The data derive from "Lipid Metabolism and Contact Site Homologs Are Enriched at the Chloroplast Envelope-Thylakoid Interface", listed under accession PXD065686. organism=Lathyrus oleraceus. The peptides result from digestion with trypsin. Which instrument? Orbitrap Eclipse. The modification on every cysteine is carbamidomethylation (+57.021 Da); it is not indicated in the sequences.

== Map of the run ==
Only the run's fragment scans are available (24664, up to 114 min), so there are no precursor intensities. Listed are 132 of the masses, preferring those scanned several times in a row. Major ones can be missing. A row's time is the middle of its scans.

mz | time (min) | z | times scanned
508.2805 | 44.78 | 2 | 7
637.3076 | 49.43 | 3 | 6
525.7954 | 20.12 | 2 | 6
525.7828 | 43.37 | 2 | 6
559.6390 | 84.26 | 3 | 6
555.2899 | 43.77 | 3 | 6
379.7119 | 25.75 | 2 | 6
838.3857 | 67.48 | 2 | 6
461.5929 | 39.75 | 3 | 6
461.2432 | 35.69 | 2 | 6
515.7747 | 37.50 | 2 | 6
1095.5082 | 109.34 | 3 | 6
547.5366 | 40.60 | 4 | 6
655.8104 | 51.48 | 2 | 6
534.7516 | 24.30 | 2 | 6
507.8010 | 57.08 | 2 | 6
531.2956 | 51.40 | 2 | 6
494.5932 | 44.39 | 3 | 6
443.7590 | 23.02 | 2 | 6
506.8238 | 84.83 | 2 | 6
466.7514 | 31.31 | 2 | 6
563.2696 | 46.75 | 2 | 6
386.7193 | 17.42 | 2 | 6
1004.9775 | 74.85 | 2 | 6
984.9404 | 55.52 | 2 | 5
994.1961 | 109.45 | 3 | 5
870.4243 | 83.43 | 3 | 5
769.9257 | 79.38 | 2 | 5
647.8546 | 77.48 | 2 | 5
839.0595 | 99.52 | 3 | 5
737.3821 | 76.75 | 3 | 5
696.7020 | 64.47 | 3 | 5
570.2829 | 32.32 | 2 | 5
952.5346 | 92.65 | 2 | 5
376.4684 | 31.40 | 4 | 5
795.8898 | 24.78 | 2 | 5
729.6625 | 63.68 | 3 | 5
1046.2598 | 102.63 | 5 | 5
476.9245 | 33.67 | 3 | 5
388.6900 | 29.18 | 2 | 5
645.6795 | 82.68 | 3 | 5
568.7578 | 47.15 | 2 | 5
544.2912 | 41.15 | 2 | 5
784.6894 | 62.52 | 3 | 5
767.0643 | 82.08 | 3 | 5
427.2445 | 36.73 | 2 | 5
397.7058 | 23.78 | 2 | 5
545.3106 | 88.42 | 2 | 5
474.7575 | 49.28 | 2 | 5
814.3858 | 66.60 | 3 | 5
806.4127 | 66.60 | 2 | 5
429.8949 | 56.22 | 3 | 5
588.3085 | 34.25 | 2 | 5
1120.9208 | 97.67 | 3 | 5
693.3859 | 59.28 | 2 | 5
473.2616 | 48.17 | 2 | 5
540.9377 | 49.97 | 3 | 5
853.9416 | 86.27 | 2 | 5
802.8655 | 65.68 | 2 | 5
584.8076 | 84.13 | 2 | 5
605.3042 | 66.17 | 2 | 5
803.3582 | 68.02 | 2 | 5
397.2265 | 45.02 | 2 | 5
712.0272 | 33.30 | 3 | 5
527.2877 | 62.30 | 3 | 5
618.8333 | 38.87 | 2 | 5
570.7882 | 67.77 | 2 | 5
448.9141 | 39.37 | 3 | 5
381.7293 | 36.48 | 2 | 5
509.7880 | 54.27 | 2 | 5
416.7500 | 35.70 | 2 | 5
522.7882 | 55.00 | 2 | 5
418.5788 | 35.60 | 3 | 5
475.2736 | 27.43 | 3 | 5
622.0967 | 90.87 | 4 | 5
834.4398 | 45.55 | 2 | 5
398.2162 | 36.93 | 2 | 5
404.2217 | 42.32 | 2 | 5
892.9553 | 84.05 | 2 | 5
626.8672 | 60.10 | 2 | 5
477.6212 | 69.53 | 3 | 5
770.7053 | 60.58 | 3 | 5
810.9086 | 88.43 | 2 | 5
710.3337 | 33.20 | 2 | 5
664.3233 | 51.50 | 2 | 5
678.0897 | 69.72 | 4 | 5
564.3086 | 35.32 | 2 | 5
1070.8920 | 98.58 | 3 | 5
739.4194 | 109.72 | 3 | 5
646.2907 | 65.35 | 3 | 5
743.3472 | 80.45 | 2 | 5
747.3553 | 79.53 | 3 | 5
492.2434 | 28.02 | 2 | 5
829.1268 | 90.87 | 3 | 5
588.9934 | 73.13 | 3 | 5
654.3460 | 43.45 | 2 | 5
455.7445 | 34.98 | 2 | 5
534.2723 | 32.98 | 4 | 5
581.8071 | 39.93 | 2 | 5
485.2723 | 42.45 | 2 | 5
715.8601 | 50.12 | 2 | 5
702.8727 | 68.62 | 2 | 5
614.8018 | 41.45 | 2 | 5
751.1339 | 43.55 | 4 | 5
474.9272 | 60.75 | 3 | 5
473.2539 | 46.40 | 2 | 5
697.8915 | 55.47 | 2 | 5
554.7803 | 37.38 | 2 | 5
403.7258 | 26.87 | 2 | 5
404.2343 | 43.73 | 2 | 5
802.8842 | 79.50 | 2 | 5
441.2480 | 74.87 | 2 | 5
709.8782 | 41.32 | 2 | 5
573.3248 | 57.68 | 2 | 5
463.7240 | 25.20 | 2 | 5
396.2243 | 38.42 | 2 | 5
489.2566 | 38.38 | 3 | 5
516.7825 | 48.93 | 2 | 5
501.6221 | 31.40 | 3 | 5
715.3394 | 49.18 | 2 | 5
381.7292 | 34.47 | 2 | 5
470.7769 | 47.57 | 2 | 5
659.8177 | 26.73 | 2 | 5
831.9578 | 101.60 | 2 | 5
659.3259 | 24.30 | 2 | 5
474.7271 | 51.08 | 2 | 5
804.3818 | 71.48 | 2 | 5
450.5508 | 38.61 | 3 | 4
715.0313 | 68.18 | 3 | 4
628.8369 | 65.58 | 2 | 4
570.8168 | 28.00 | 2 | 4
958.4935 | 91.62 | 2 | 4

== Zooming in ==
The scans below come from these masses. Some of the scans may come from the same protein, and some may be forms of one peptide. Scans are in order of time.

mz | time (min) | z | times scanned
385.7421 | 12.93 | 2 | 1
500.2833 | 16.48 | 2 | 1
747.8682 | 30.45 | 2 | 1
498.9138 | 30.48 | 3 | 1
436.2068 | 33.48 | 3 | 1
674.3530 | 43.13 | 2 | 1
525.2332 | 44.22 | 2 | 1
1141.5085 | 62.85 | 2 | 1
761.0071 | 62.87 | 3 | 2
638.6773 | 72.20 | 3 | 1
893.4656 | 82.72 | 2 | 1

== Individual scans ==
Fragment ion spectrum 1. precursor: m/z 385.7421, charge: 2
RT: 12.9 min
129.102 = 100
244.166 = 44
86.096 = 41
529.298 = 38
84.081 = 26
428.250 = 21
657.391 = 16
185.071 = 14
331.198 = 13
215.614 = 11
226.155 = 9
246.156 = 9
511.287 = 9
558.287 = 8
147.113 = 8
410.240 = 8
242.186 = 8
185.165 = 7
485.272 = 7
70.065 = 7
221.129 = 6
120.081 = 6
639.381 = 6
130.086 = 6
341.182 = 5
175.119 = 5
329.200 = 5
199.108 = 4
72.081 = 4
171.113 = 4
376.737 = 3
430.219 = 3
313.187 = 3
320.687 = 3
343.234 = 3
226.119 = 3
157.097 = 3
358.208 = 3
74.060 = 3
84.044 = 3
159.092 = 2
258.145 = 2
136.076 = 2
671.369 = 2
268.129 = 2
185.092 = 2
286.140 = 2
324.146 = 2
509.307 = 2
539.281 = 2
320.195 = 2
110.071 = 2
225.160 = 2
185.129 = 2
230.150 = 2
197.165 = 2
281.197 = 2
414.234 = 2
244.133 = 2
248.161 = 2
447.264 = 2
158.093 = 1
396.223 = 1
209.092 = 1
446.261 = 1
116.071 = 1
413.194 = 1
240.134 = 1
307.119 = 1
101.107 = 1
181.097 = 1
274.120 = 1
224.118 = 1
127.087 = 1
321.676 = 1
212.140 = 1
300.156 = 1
Ranked matches:
  IKTPSPK (prob. 0.99)
Source protein: Uncharacterized protein (KIW84_070706, A0A9D4ZUT4)
Fragment assignments: [(70.065, "immonium P"), (74.060, "immonium T"), (84.081, "immonium K-NH3"), (86.096, "immonium L/I"), (101.107, "immonium K"), (129.102, "y1-H2O+"), (130.086, "y1-NH3+"), (147.113, "y1+"), (157.097, "int PS-CO"), (171.113, "int TP-CO"), (181.097, "int TP-H2O"), (185.092, "int PS"), (199.108, "int TP"), (212.140, "int KT-H2O"), (225.160, "b2-NH3+"), (226.155, "y2-H2O+"), (230.150, "int KT"), (242.186, "b2+"), (244.166, "y2+"), (268.129, "int TPS-H2O"), (286.140, "int TPS"), (313.187, "y3-H2O+"), (320.195, "y6-H2O++"), (320.687, "y6-NH3++"), (329.200, "y6++"), (331.198, "y3+"), (343.234, "b3+"), (376.737, "parent-H2O++"), (410.240, "y4-H2O+"), (414.234, "int KTPS"), (428.250, "y4+"), (509.307, "b5-H2O+"), (511.287, "y5-H2O+"), (529.298, "y5+"), (639.381, "y6-H2O+"), (657.391, "y6+")]

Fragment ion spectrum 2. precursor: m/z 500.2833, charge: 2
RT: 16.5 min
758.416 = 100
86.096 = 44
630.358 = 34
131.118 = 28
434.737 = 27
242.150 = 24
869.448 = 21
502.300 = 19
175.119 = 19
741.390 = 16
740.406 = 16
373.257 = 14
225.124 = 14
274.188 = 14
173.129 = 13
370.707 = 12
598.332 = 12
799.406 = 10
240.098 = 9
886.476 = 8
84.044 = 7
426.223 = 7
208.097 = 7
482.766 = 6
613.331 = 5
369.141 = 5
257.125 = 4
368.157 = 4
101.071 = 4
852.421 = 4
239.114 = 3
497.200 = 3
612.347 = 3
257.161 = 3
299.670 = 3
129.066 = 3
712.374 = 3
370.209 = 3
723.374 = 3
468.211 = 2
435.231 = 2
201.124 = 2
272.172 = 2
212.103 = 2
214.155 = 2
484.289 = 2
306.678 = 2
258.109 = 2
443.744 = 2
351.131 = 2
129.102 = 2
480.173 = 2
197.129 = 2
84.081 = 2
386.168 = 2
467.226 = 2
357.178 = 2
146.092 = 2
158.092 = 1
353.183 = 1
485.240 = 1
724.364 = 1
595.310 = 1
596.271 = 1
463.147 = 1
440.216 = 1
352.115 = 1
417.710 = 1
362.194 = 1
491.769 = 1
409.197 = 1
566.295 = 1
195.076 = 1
Ranked matches:
  LQQQEVVR (prob. 0.99)
Source protein: Beta-carotene isomerase D27-like C-terminal domain-containing protein (KIW84_053164, A0A9D4WPP9)
Fragment assignments: [(84.044, "immonium E-H2O"), (86.096, "immonium L/I"), (101.071, "immonium Q"), (158.092, "y1-NH3+"), (175.119, "y1+"), (214.155, "a2+"), (225.124, "b2-NH3+"), (240.098, "int QE-H2O"), (242.150, "b2+"), (257.125, "int QQ"), (257.161, "y2-NH3+"), (258.109, "int QE"), (274.188, "y2+"), (306.678, "y5-H2O++"), (353.183, "b3-NH3+"), (357.178, "int QEV"), (368.157, "int QQE-H2O"), (370.209, "b3+"), (370.707, "y6-H2O++"), (373.257, "y3+"), (386.168, "int QQE"), (434.737, "y7-H2O++"), (435.231, "y7-NH3++"), (443.744, "y7++"), (484.289, "y4-H2O+"), (485.240, "int QQEV"), (491.769, "parent-NH3++"), (502.300, "y4+"), (612.347, "y5-H2O+"), (613.331, "y5-NH3+"), (630.358, "y5+"), (740.406, "y6-H2O+"), (741.390, "y6-NH3+"), (758.416, "y6+"), (869.448, "y7-NH3+"), (886.476, "y7+")]

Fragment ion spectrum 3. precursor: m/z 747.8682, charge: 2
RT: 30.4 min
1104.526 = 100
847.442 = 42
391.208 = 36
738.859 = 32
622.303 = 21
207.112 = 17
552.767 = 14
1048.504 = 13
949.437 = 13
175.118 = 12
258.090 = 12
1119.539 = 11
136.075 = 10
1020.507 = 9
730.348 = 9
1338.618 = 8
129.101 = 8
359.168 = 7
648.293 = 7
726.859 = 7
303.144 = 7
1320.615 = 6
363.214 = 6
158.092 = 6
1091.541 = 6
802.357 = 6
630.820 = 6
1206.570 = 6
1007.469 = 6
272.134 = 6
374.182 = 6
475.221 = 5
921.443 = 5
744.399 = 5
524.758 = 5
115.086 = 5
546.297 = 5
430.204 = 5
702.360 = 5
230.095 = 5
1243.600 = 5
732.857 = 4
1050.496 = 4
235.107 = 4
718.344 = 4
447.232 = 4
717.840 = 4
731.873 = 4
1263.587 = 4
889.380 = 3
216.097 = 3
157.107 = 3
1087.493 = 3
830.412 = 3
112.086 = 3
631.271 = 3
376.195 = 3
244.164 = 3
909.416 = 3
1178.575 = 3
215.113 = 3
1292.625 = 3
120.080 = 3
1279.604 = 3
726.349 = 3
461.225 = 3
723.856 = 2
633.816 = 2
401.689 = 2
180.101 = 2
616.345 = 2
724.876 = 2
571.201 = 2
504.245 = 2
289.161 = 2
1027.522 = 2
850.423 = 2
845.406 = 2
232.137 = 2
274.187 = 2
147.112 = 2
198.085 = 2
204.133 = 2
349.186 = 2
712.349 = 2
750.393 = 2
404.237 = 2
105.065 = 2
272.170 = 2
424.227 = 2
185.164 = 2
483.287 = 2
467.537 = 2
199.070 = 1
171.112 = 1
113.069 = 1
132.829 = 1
Ranked matches:
  AYRPCPGFVASGGR (prob. 0.99)
Source protein: Uncharacterized protein (KIW84_070706, A0A9D4ZUT4)
Fragment assignments: [(112.086, "immonium R-NH3"), (120.080, "immonium F"), (136.075, "immonium Y"), (157.107, "y1-H2O+"), (158.092, "y1-NH3+"), (171.112, "int VA"), (175.118, "y1+"), (207.112, "a2+"), (215.113, "y2-NH3+"), (216.097, "int ASG"), (230.095, "int PC-CO"), (232.137, "y2+"), (235.107, "b2+"), (258.090, "int PC"), (272.134, "y3-NH3+"), (289.161, "y3+"), (359.168, "y4-NH3+"), (363.214, "a3+"), (374.182, "b3-NH3+"), (376.195, "y4+"), (391.208, "b3+"), (401.689, "b7++"), (424.227, "y9++"), (430.204, "y5-NH3+"), (447.232, "y5+"), (475.221, "b8++"), (504.245, "y10++"), (524.758, "b9++"), (546.297, "y6+"), (552.767, "y11++"), (622.303, "y12-NH3++"), (630.820, "y12++"), (631.271, "b5-NH3+"), (648.293, "b5+"), (712.349, "y13++"), (738.859, "parent-H2O++"), (750.393, "y8+"), (802.357, "b7+"), (830.412, "y9-NH3+"), (847.442, "y9+"), (921.443, "a8+"), (949.437, "b8+"), (1007.469, "y10+"), (1020.507, "a9+"), (1048.504, "b9+"), (1087.493, "y11-NH3+"), (1091.541, "a10+"), (1104.526, "y11+"), (1119.539, "b10+"), (1178.575, "a11+"), (1206.570, "b11+"), (1243.600, "y12-NH3+"), (1263.587, "b12+"), (1292.625, "a13+"), (1320.615, "b13+")]

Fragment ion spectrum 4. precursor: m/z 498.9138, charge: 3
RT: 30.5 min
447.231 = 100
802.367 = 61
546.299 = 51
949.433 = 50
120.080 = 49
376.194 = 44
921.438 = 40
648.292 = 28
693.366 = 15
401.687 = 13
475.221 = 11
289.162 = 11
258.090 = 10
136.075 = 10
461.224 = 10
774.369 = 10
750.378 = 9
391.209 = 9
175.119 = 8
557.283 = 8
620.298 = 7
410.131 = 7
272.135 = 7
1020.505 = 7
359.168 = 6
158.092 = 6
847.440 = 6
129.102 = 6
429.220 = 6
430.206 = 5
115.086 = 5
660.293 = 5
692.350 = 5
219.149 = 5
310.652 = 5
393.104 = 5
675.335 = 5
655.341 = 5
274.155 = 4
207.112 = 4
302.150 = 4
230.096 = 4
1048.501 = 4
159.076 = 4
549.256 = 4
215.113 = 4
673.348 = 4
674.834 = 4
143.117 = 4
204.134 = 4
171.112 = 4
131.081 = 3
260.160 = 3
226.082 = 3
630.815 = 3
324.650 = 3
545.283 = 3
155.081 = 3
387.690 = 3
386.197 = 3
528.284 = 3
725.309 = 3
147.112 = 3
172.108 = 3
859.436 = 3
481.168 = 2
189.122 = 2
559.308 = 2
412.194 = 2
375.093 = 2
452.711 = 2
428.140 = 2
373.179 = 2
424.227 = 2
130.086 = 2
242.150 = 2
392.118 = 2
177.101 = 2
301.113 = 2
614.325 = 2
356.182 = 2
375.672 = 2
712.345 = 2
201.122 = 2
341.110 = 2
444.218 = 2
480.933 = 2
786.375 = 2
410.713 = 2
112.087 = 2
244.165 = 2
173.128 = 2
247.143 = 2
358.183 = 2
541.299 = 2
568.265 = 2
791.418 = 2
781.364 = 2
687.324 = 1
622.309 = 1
Same neutral mass as scan 3, at another charge and at about the same time. The peaks in common include that scan's y3+, y4+, y5+, y6+, y9+, y9++, y12++ and y13++.
Ranked matches:
  AYRPCPGFVASGGR (prob. 0.99)
Source protein: Uncharacterized protein (KIW84_070706, A0A9D4ZUT4)
Fragment assignments: [(112.087, "immonium R-NH3"), (120.080, "immonium F"), (131.081, "int AS-CO"), (136.075, "immonium Y"), (143.117, "int VA-CO"), (155.081, "int PG"), (158.092, "y1-NH3+"), (159.076, "int AS"), (171.112, "int VA"), (175.119, "y1+"), (207.112, "a2+"), (215.113, "y2-NH3+"), (219.149, "int FV-CO"), (230.096, "int PC-CO"), (247.143, "int FV"), (258.090, "int PC"), (272.135, "y3-NH3+"), (289.162, "y3+"), (302.150, "int PGF"), (324.650, "b5++"), (358.183, "y4-H2O+"), (359.168, "y4-NH3+"), (373.179, "b6++"), (376.194, "y4+"), (391.209, "b3+"), (401.687, "b7++"), (424.227, "y9++"), (429.220, "y5-H2O+"), (430.206, "y5-NH3+"), (447.231, "y5+"), (475.221, "b8++"), (528.284, "y6-H2O+"), (546.299, "y6+"), (620.298, "a5+"), (622.309, "y12-NH3++"), (630.815, "y12++"), (648.292, "b5+"), (693.366, "y7+"), (712.345, "y13++"), (774.369, "a7+"), (802.367, "b7+"), (847.440, "y9+"), (921.438, "a8+"), (949.433, "b8+"), (1020.505, "a9+"), (1048.501, "b9+")]

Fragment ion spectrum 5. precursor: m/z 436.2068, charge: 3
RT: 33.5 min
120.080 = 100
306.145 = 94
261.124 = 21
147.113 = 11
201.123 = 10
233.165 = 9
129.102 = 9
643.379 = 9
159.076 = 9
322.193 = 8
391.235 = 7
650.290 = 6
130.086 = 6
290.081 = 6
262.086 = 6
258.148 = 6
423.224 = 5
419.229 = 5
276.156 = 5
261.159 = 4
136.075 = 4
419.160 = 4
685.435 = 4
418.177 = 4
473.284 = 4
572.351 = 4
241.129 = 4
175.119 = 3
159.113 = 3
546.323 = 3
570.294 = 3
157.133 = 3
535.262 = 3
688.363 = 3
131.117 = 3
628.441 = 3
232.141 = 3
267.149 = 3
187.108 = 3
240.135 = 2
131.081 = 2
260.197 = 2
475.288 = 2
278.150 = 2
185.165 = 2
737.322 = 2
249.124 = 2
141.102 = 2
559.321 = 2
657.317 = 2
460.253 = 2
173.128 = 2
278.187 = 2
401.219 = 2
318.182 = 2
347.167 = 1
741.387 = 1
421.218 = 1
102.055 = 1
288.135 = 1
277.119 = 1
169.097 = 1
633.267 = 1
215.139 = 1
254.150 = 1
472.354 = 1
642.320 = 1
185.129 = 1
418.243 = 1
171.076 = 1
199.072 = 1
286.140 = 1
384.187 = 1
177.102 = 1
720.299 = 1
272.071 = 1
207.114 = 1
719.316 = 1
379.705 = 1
Ranked matches:
  TRYNDSFFEK (prob. 0.99)
Source protein: Beta-carotene isomerase D27-like C-terminal domain-containing protein (KIW84_053164, A0A9D4WPP9)
Fragment assignments: [(102.055, "immonium E"), (120.080, "immonium F"), (129.102, "y1-H2O+"), (130.086, "y1-NH3+"), (136.075, "immonium Y"), (147.113, "y1+"), (241.129, "b2-NH3+"), (258.148, "y2-H2O+"), (276.156, "y2+"), (421.218, "b3+"), (423.224, "y3+"), (535.262, "b4+"), (570.294, "y4+"), (633.267, "b5-NH3+"), (650.290, "b5+"), (719.316, "b6-H2O+"), (720.299, "b6-NH3+"), (737.322, "b6+")]

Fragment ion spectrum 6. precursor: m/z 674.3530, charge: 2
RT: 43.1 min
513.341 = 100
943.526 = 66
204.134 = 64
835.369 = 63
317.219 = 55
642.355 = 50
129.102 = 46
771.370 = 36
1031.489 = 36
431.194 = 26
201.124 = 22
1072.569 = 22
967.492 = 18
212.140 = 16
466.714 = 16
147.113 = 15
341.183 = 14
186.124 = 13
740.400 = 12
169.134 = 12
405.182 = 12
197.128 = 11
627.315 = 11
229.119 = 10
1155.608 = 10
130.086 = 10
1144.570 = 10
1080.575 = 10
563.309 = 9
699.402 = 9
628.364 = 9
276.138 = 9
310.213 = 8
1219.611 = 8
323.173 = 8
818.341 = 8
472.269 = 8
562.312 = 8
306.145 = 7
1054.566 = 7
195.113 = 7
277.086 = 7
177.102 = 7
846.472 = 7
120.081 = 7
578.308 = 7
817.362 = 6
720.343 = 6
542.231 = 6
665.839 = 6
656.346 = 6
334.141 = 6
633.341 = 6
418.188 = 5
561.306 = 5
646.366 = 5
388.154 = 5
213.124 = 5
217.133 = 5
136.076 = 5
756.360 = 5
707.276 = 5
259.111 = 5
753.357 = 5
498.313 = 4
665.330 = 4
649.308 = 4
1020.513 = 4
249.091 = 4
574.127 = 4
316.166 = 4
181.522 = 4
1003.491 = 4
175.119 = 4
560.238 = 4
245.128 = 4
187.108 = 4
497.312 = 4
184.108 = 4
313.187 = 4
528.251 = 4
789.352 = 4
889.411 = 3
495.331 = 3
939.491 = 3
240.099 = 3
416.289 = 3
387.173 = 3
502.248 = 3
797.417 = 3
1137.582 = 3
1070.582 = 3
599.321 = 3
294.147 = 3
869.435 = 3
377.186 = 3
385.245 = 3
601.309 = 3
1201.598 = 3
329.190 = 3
Ranked matches:
  KM[Oxidation]EPFADPVIGK (prob. 0.99)
Source protein: Beta-carotene isomerase D27-like C-terminal domain-containing protein (KIW84_053164, A0A9D4WPP9)
Fragment assignments: [(120.081, "immonium F"), (129.102, "y1-H2O+"), (130.086, "y1-NH3+"), (147.113, "y1+"), (169.134, "int PV-CO"), (186.124, "y2-H2O+"), (187.108, "y2-NH3+"), (197.128, "int PV"), (204.134, "y2+"), (212.140, "b2-CH4SO+"), (217.133, "int PF-CO"), (245.128, "int PF"), (249.091, "int M[Oxidation]E-CO"), (259.111, "b2-NH3+"), (276.138, "b2+"), (277.086, "int M[Oxidation]E"), (310.213, "int PVI"), (316.166, "int PFA"), (317.219, "y3+"), (334.141, "int FAD"), (341.183, "b3-CH4SO+"), (377.186, "a3+"), (387.173, "b3-H2O+"), (388.154, "b3-NH3+"), (405.182, "b3+"), (416.289, "y4+"), (418.188, "b7++"), (431.194, "int PFAD"), (466.714, "b8++"), (472.269, "y9++"), (513.341, "y5+"), (528.251, "int PFADP"), (601.309, "b11++"), (627.315, "int PFADPV"), (628.364, "y6+"), (642.355, "parent-CH4SO++"), (649.308, "b5+"), (656.346, "b6-CH4SO+"), (665.839, "parent-NH3++"), (699.402, "y7+"), (720.343, "b6+"), (771.370, "b7-CH4SO+"), (817.362, "b7-H2O+"), (818.341, "b7-NH3+"), (835.369, "b7+"), (846.472, "y8+"), (943.526, "y9+"), (967.492, "b9-CH4SO+"), (1003.491, "a9+"), (1031.489, "b9+"), (1054.566, "y10-H2O+"), (1072.569, "y10+"), (1080.575, "b10-CH4SO+"), (1144.570, "b10+"), (1155.608, "y11-CH4SO+"), (1201.598, "b11+"), (1219.611, "y11+")]

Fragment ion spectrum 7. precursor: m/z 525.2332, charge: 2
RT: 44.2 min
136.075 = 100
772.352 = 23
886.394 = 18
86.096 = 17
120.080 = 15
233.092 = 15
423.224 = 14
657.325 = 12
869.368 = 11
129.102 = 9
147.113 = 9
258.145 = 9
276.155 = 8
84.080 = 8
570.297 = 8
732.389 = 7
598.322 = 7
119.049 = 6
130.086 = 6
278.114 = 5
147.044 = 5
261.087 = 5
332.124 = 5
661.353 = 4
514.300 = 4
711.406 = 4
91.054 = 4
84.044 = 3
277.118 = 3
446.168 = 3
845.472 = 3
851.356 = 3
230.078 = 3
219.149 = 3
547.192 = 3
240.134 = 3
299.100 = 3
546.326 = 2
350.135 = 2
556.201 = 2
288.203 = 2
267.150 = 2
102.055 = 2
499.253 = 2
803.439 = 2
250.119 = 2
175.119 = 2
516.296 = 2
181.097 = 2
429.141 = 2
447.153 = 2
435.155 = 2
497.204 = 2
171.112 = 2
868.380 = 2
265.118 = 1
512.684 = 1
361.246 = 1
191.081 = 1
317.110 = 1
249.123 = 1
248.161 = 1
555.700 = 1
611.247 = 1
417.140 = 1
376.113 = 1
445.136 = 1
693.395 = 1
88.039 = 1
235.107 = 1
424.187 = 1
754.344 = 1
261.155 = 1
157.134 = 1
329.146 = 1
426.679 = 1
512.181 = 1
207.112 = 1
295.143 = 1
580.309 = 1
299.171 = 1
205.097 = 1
Compared with scan 5, this peptide measures about 257.15 Da lighter. Recurring here: that scan's y1+, y2+, y3+ and y4+. Moved by the same mass: that scan's b4+ to 278.114 (b2+ here).
Ranked matches:
  YNDSFFEK (prob. 0.99)
Source protein: Beta-carotene isomerase D27-like C-terminal domain-containing protein (KIW84_053164, A0A9D4WPP9)
Fragment assignments: [(84.044, "immonium E-H2O"), (84.080, "immonium K-NH3"), (88.039, "immonium D"), (102.055, "immonium E"), (120.080, "immonium F"), (129.102, "y1-H2O+"), (130.086, "y1-NH3+"), (136.075, "immonium Y"), (147.113, "y1+"), (207.112, "int SF-CO"), (230.078, "int ND"), (235.107, "int SF"), (249.123, "int FE-CO"), (250.119, "a2+"), (258.145, "y2-H2O+"), (261.087, "b2-NH3+"), (267.150, "int FF-CO"), (276.155, "y2+"), (277.118, "int FE"), (278.114, "b2+"), (295.143, "int FF"), (299.100, "int NDS-H2O"), (317.110, "int NDS"), (332.124, "int DSF-H2O"), (350.135, "int DSF"), (376.113, "b3-NH3+"), (423.224, "y3+"), (424.187, "int FFE"), (497.204, "int DSFF"), (570.297, "y4+"), (657.325, "y5+"), (754.344, "y6-H2O+"), (772.352, "y6+"), (868.380, "y7-H2O+"), (869.368, "y7-NH3+"), (886.394, "y7+")]

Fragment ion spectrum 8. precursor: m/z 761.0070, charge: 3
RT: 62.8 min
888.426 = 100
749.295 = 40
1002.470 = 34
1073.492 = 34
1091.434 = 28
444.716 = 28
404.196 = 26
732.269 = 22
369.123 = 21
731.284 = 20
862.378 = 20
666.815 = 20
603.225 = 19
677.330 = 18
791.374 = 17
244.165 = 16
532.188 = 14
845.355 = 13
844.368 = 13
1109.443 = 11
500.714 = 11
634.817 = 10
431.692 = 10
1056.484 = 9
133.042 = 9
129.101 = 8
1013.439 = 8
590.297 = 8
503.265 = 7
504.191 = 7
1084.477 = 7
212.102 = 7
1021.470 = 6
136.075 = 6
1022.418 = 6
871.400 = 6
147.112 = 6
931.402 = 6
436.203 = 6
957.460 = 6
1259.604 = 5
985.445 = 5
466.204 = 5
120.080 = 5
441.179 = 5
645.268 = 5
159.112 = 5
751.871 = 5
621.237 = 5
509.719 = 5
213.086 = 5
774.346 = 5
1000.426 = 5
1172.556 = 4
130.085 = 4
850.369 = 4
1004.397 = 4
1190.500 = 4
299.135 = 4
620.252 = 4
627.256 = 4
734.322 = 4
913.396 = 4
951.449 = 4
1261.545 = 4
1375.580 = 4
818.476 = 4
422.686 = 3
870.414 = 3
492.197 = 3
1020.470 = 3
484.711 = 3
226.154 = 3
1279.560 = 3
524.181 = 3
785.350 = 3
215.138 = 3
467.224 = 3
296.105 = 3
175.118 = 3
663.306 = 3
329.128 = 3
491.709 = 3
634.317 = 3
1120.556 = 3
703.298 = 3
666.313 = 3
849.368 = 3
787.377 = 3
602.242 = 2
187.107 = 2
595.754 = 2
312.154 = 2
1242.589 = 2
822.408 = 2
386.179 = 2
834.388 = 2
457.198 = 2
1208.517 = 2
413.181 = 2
Ranked matches:
  QPCYAEICSVANPNSSVCPK (prob. 0.99)
Source protein: Beta-carotene isomerase D27-like C-terminal domain-containing protein (KIW84_053164, A0A9D4WPP9)
Fragment assignments: [(129.101, "y1-H2O+"), (130.085, "y1-NH3+"), (133.042, "immonium C(cam)"), (136.075, "immonium Y"), (147.112, "y1+"), (159.112, "int SV-CO"), (187.107, "int SV"), (212.102, "int NP"), (226.154, "y2-H2O+"), (244.165, "y2+"), (299.135, "int PNS"), (369.123, "b3-NH3+"), (404.196, "y3+"), (413.181, "int NPNS"), (436.203, "y8-NH3++"), (444.716, "y8++"), (503.265, "y4+"), (524.181, "int CYAE"), (532.188, "b4-NH3+"), (590.297, "y5+"), (602.242, "b5-H2O+"), (603.225, "b5-NH3+"), (620.252, "b5+"), (621.237, "int PCYAE"), (645.268, "int PNSSVC"), (677.330, "y6+"), (731.284, "b6-H2O+"), (732.269, "b6-NH3+"), (734.322, "int PCYAEI"), (749.295, "b6+"), (774.346, "y7-NH3+"), (791.374, "y7+"), (834.388, "a7+"), (844.368, "b7-H2O+"), (845.355, "b7-NH3+"), (862.378, "b7+"), (870.414, "y8-H2O+"), (871.400, "y8-NH3+"), (888.426, "y8+"), (985.445, "y9-NH3+"), (1002.470, "y9+"), (1004.397, "b8-H2O+"), (1022.418, "b8+"), (1056.484, "y10-NH3+"), (1073.492, "y10+"), (1091.434, "b9-H2O+"), (1109.443, "b9+"), (1190.500, "b10-H2O+"), (1208.517, "b10+"), (1242.589, "y12-NH3+"), (1259.604, "y12+"), (1261.545, "b11-H2O+"), (1279.560, "b11+"), (1375.580, "b12-H2O+")]

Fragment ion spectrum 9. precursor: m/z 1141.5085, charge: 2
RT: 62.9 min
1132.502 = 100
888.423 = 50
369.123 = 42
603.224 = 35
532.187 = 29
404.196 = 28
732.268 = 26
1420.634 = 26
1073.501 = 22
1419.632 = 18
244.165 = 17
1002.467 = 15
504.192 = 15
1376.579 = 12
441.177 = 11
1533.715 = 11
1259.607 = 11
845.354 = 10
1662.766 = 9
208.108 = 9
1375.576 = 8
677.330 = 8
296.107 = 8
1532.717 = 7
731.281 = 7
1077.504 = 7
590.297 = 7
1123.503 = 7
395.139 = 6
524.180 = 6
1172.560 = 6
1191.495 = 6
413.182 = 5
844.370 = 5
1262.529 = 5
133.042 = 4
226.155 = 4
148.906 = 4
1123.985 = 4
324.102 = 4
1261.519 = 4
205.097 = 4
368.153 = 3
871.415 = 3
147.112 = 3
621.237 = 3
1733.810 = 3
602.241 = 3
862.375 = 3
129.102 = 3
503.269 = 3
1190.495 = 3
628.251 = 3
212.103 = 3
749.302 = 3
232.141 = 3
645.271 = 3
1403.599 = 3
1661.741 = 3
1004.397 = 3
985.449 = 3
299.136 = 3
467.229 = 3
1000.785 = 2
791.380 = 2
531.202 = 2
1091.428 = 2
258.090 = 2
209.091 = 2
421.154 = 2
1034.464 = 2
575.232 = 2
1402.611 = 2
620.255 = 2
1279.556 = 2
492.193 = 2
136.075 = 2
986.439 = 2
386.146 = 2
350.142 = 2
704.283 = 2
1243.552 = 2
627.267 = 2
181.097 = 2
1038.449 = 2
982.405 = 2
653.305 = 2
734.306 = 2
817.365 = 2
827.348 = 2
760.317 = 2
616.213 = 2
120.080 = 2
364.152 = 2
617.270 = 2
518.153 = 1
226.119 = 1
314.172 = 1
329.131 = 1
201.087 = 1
Ranked matches:
  QPCYAEICSVANPNSSVCPK via the M+1 peak (prob. 0.99)
Source protein: Beta-carotene isomerase D27-like C-terminal domain-containing protein (KIW84_053164, A0A9D4WPP9)
Fragment assignments: [(129.102, "y1-H2O+"), (133.042, "immonium C(cam)"), (136.075, "immonium Y"), (147.112, "y1+"), (201.087, "int AE"), (208.108, "b2-H2O+"), (209.091, "b2-NH3+"), (212.103, "int NP"), (226.119, "b2+"), (226.155, "y2-H2O+"), (244.165, "y2+"), (258.090, "int PC"), (296.107, "int CY-CO"), (299.136, "int PNS"), (314.172, "int AEI"), (324.102, "int CY"), (364.152, "int YAE"), (369.123, "b3-NH3+"), (386.146, "b3+"), (395.139, "int CYA"), (404.196, "y3+"), (421.154, "int PCY"), (492.193, "int PCYA"), (503.269, "y4+"), (524.180, "int CYAE"), (531.202, "b4-H2O+"), (532.187, "b4-NH3+"), (590.297, "y5+"), (602.241, "b5-H2O+"), (603.224, "b5-NH3+"), (620.255, "b5+"), (621.237, "int PCYAE"), (645.271, "int PNSSVC"), (677.330, "y6+"), (731.281, "b6-H2O+"), (732.268, "b6-NH3+"), (749.302, "b6+"), (791.380, "y7+"), (844.370, "b7-H2O+"), (845.354, "b7-NH3+"), (862.375, "b7+"), (888.423, "y8+"), (985.449, "y9-NH3+"), (1002.467, "y9+"), (1004.397, "b8-H2O+"), (1073.501, "y10+"), (1091.428, "b9-H2O+"), (1132.502, "parent-NH3++"), (1172.560, "y11+"), (1190.495, "b10-H2O+"), (1191.495, "b10-NH3+"), (1259.607, "y12+"), (1261.519, "b11-H2O+"), (1262.529, "b11-NH3+"), (1279.556, "b11+"), (1375.576, "b12-H2O+"), (1376.579, "b12-NH3+"), (1402.611, "y13-NH3+"), (1419.632, "y13+"), (1420.634, "y13+ iso1"), (1532.717, "y14+"), (1533.715, "y14+ iso1"), (1661.741, "y15+")]

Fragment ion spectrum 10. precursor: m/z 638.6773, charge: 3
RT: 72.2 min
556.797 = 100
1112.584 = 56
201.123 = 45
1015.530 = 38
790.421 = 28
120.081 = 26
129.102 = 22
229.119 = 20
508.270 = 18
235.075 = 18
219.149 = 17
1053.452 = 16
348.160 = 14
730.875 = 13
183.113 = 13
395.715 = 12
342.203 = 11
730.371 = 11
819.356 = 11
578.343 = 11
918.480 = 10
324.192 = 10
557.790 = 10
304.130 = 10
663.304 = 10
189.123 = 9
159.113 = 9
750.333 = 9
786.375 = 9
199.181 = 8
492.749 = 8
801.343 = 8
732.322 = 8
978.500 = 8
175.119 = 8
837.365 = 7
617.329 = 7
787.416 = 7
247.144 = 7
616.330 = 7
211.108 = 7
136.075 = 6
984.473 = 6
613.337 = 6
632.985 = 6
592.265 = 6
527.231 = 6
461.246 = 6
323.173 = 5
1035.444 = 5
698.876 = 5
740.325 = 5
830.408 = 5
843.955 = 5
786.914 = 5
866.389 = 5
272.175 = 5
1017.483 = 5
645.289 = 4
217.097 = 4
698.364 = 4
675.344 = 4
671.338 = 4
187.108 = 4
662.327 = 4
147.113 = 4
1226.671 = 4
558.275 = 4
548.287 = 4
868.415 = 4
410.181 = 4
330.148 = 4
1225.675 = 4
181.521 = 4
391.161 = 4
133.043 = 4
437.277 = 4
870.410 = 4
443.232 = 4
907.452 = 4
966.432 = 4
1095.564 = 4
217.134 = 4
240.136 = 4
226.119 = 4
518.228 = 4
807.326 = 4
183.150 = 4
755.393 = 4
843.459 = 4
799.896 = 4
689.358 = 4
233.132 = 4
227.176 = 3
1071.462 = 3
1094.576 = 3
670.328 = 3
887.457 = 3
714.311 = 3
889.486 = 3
Ranked matches:
  EVLLSM[Oxidation]LPPGAPDQFRK (prob. 0.99)
Source protein: Beta-carotene isomerase D27-like C-terminal domain-containing protein (KIW84_053164, A0A9D4WPP9)
Fragment assignments: [(120.081, "immonium F"), (129.102, "y1-H2O+"), (147.113, "y1+"), (199.181, "int LL-CO"), (201.123, "a2+"), (211.108, "b2-H2O+"), (217.134, "y3-NH3++"), (226.119, "int PGA"), (227.176, "int LL"), (229.119, "b2+"), (235.075, "int SM[Oxidation]"), (323.173, "int PPGA"), (324.192, "b3-H2O+"), (330.148, "int LSM[Oxidation]-H2O"), (342.203, "b3+"), (348.160, "int LSM[Oxidation]"), (391.161, "int DQF"), (395.715, "y6++"), (437.277, "b4-H2O+"), (461.246, "int LLSM[Oxidation]"), (508.270, "y9++"), (548.287, "y10-NH3++"), (556.797, "y10++"), (578.343, "y4+"), (613.337, "y11++"), (671.338, "b6-H2O+"), (689.358, "b6+"), (730.371, "y13++"), (730.875, "y13++ iso1"), (786.914, "y14++"), (787.416, "y14++ iso1"), (790.421, "y6+"), (843.459, "y15++"), (843.955, "y15++ iso1"), (918.480, "y8+"), (1015.530, "y9+"), (1094.576, "y10-H2O+"), (1095.564, "y10-NH3+"), (1112.584, "y10+"), (1225.675, "y11+"), (1226.671, "y11+ iso1")]

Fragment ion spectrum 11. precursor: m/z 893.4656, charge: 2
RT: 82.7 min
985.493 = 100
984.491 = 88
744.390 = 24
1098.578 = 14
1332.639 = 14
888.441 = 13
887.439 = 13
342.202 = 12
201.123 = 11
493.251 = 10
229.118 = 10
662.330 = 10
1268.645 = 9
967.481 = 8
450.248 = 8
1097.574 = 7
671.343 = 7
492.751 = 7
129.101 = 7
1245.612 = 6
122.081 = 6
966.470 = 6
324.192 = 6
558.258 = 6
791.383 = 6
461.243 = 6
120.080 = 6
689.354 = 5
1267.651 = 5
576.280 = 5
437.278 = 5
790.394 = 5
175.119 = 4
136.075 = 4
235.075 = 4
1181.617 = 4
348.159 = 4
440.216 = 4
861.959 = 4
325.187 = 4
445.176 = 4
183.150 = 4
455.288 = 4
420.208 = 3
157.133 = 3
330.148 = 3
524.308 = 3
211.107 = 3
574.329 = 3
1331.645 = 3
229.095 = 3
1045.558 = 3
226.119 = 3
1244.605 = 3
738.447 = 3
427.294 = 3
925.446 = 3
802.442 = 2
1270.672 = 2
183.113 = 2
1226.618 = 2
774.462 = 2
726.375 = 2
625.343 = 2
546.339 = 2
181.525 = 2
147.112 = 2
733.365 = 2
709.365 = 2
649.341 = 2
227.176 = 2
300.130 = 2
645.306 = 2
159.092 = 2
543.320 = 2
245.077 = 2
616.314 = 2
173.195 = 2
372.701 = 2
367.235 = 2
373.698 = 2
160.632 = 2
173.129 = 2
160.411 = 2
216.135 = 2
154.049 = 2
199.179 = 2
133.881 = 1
Relative to scan 10, this peptide measures about 128.09 Da lighter. Recurring here: scan 10's b2+, b3+ and b6+. Shifted by that mass: scan 10's y4+ to 450.248 (y3+ here), y6+ to 662.330 (y5+ here), y8+ to 790.394 (y7+ here), y9+ to 887.439 (y8+ here), y10+ to 984.491 (y9+ here).
Ranked matches:
  EVLLSM[Oxidation]LPPGAPDQFR (prob. 0.99)
Source protein: Beta-carotene isomerase D27-like C-terminal domain-containing protein (KIW84_053164, A0A9D4WPP9)
Fragment assignments: [(120.080, "immonium F"), (175.119, "y1+"), (199.179, "int LL-CO"), (201.123, "a2+"), (211.107, "b2-H2O+"), (226.119, "int PGA"), (227.176, "int LL"), (229.118, "b2+"), (235.075, "int SM[Oxidation]"), (324.192, "b3-H2O+"), (330.148, "int LSM[Oxidation]-H2O"), (342.202, "b3+"), (348.159, "int LSM[Oxidation]"), (427.294, "a4+"), (437.278, "b4-H2O+"), (450.248, "y3+"), (455.288, "b4+"), (461.243, "int LLSM[Oxidation]"), (492.751, "y9++"), (524.308, "b5-H2O+"), (645.306, "y5-NH3+"), (662.330, "y5+"), (671.343, "b6-H2O+"), (689.354, "b6+"), (733.365, "y6+"), (790.394, "y7+"), (802.442, "b7+"), (887.439, "y8+"), (888.441, "y8+ iso1"), (966.470, "y9-H2O+"), (967.481, "y9-NH3+"), (984.491, "y9+"), (985.493, "y9+ iso1"), (1097.574, "y10+"), (1226.618, "y11-H2O+"), (1244.605, "y11+"), (1267.651, "y12-CH4SO+"), (1331.645, "y12+")]

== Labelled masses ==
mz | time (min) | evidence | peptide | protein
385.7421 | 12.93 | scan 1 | IKTPSPK | Uncharacterized protein (A0A9D4ZUT4)
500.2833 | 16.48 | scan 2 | LQQQEVVR | Beta-carotene isomerase D27-like C-terminal domain-containing protein (A0A9D4WPP9)
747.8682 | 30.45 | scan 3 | AYRPCPGFVASGGR | Uncharacterized protein (A0A9D4ZUT4)
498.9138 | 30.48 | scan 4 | AYRPCPGFVASGGR | Uncharacterized protein (A0A9D4ZUT4)
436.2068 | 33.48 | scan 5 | TRYNDSFFEK | Beta-carotene isomerase D27-like C-terminal domain-containing protein (A0A9D4WPP9)
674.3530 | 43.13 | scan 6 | KM[Oxidation]EPFADPVIGK | Beta-carotene isomerase D27-like C-terminal domain-containing protein (A0A9D4WPP9)
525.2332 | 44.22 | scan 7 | YNDSFFEK | Beta-carotene isomerase D27-like C-terminal domain-containing protein (A0A9D4WPP9)
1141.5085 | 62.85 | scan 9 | QPCYAEICSVANPNSSVCPK via the M+1 peak | Beta-carotene isomerase D27-like C-terminal domain-containing protein (A0A9D4WPP9)
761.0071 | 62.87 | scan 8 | QPCYAEICSVANPNSSVCPK | Beta-carotene isomerase D27-like C-terminal domain-containing protein (A0A9D4WPP9)
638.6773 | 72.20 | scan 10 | EVLLSM[Oxidation]LPPGAPDQFRK | Beta-carotene isomerase D27-like C-terminal domain-containing protein (A0A9D4WPP9)
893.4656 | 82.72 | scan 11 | EVLLSM[Oxidation]LPPGAPDQFR | Beta-carotene isomerase D27-like C-terminal domain-containing protein (A0A9D4WPP9)

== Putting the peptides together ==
- Scans 1, 3 and 4: 2 peptides of Uncharacterized protein (KIW84_070706, A0A9D4ZUT4). These scans cover residues 128-141 and 159-165 of its 172 residues.
- Scans 2, 5, 6, 7, 8, 9, 10 and 11: 7 peptides of Beta-carotene isomerase D27-like C-terminal domain-containing protein (KIW84_053164, A0A9D4WPP9). These scans cover residues 45-54, 63-74, 108-132 and 242-261 of its 264 residues.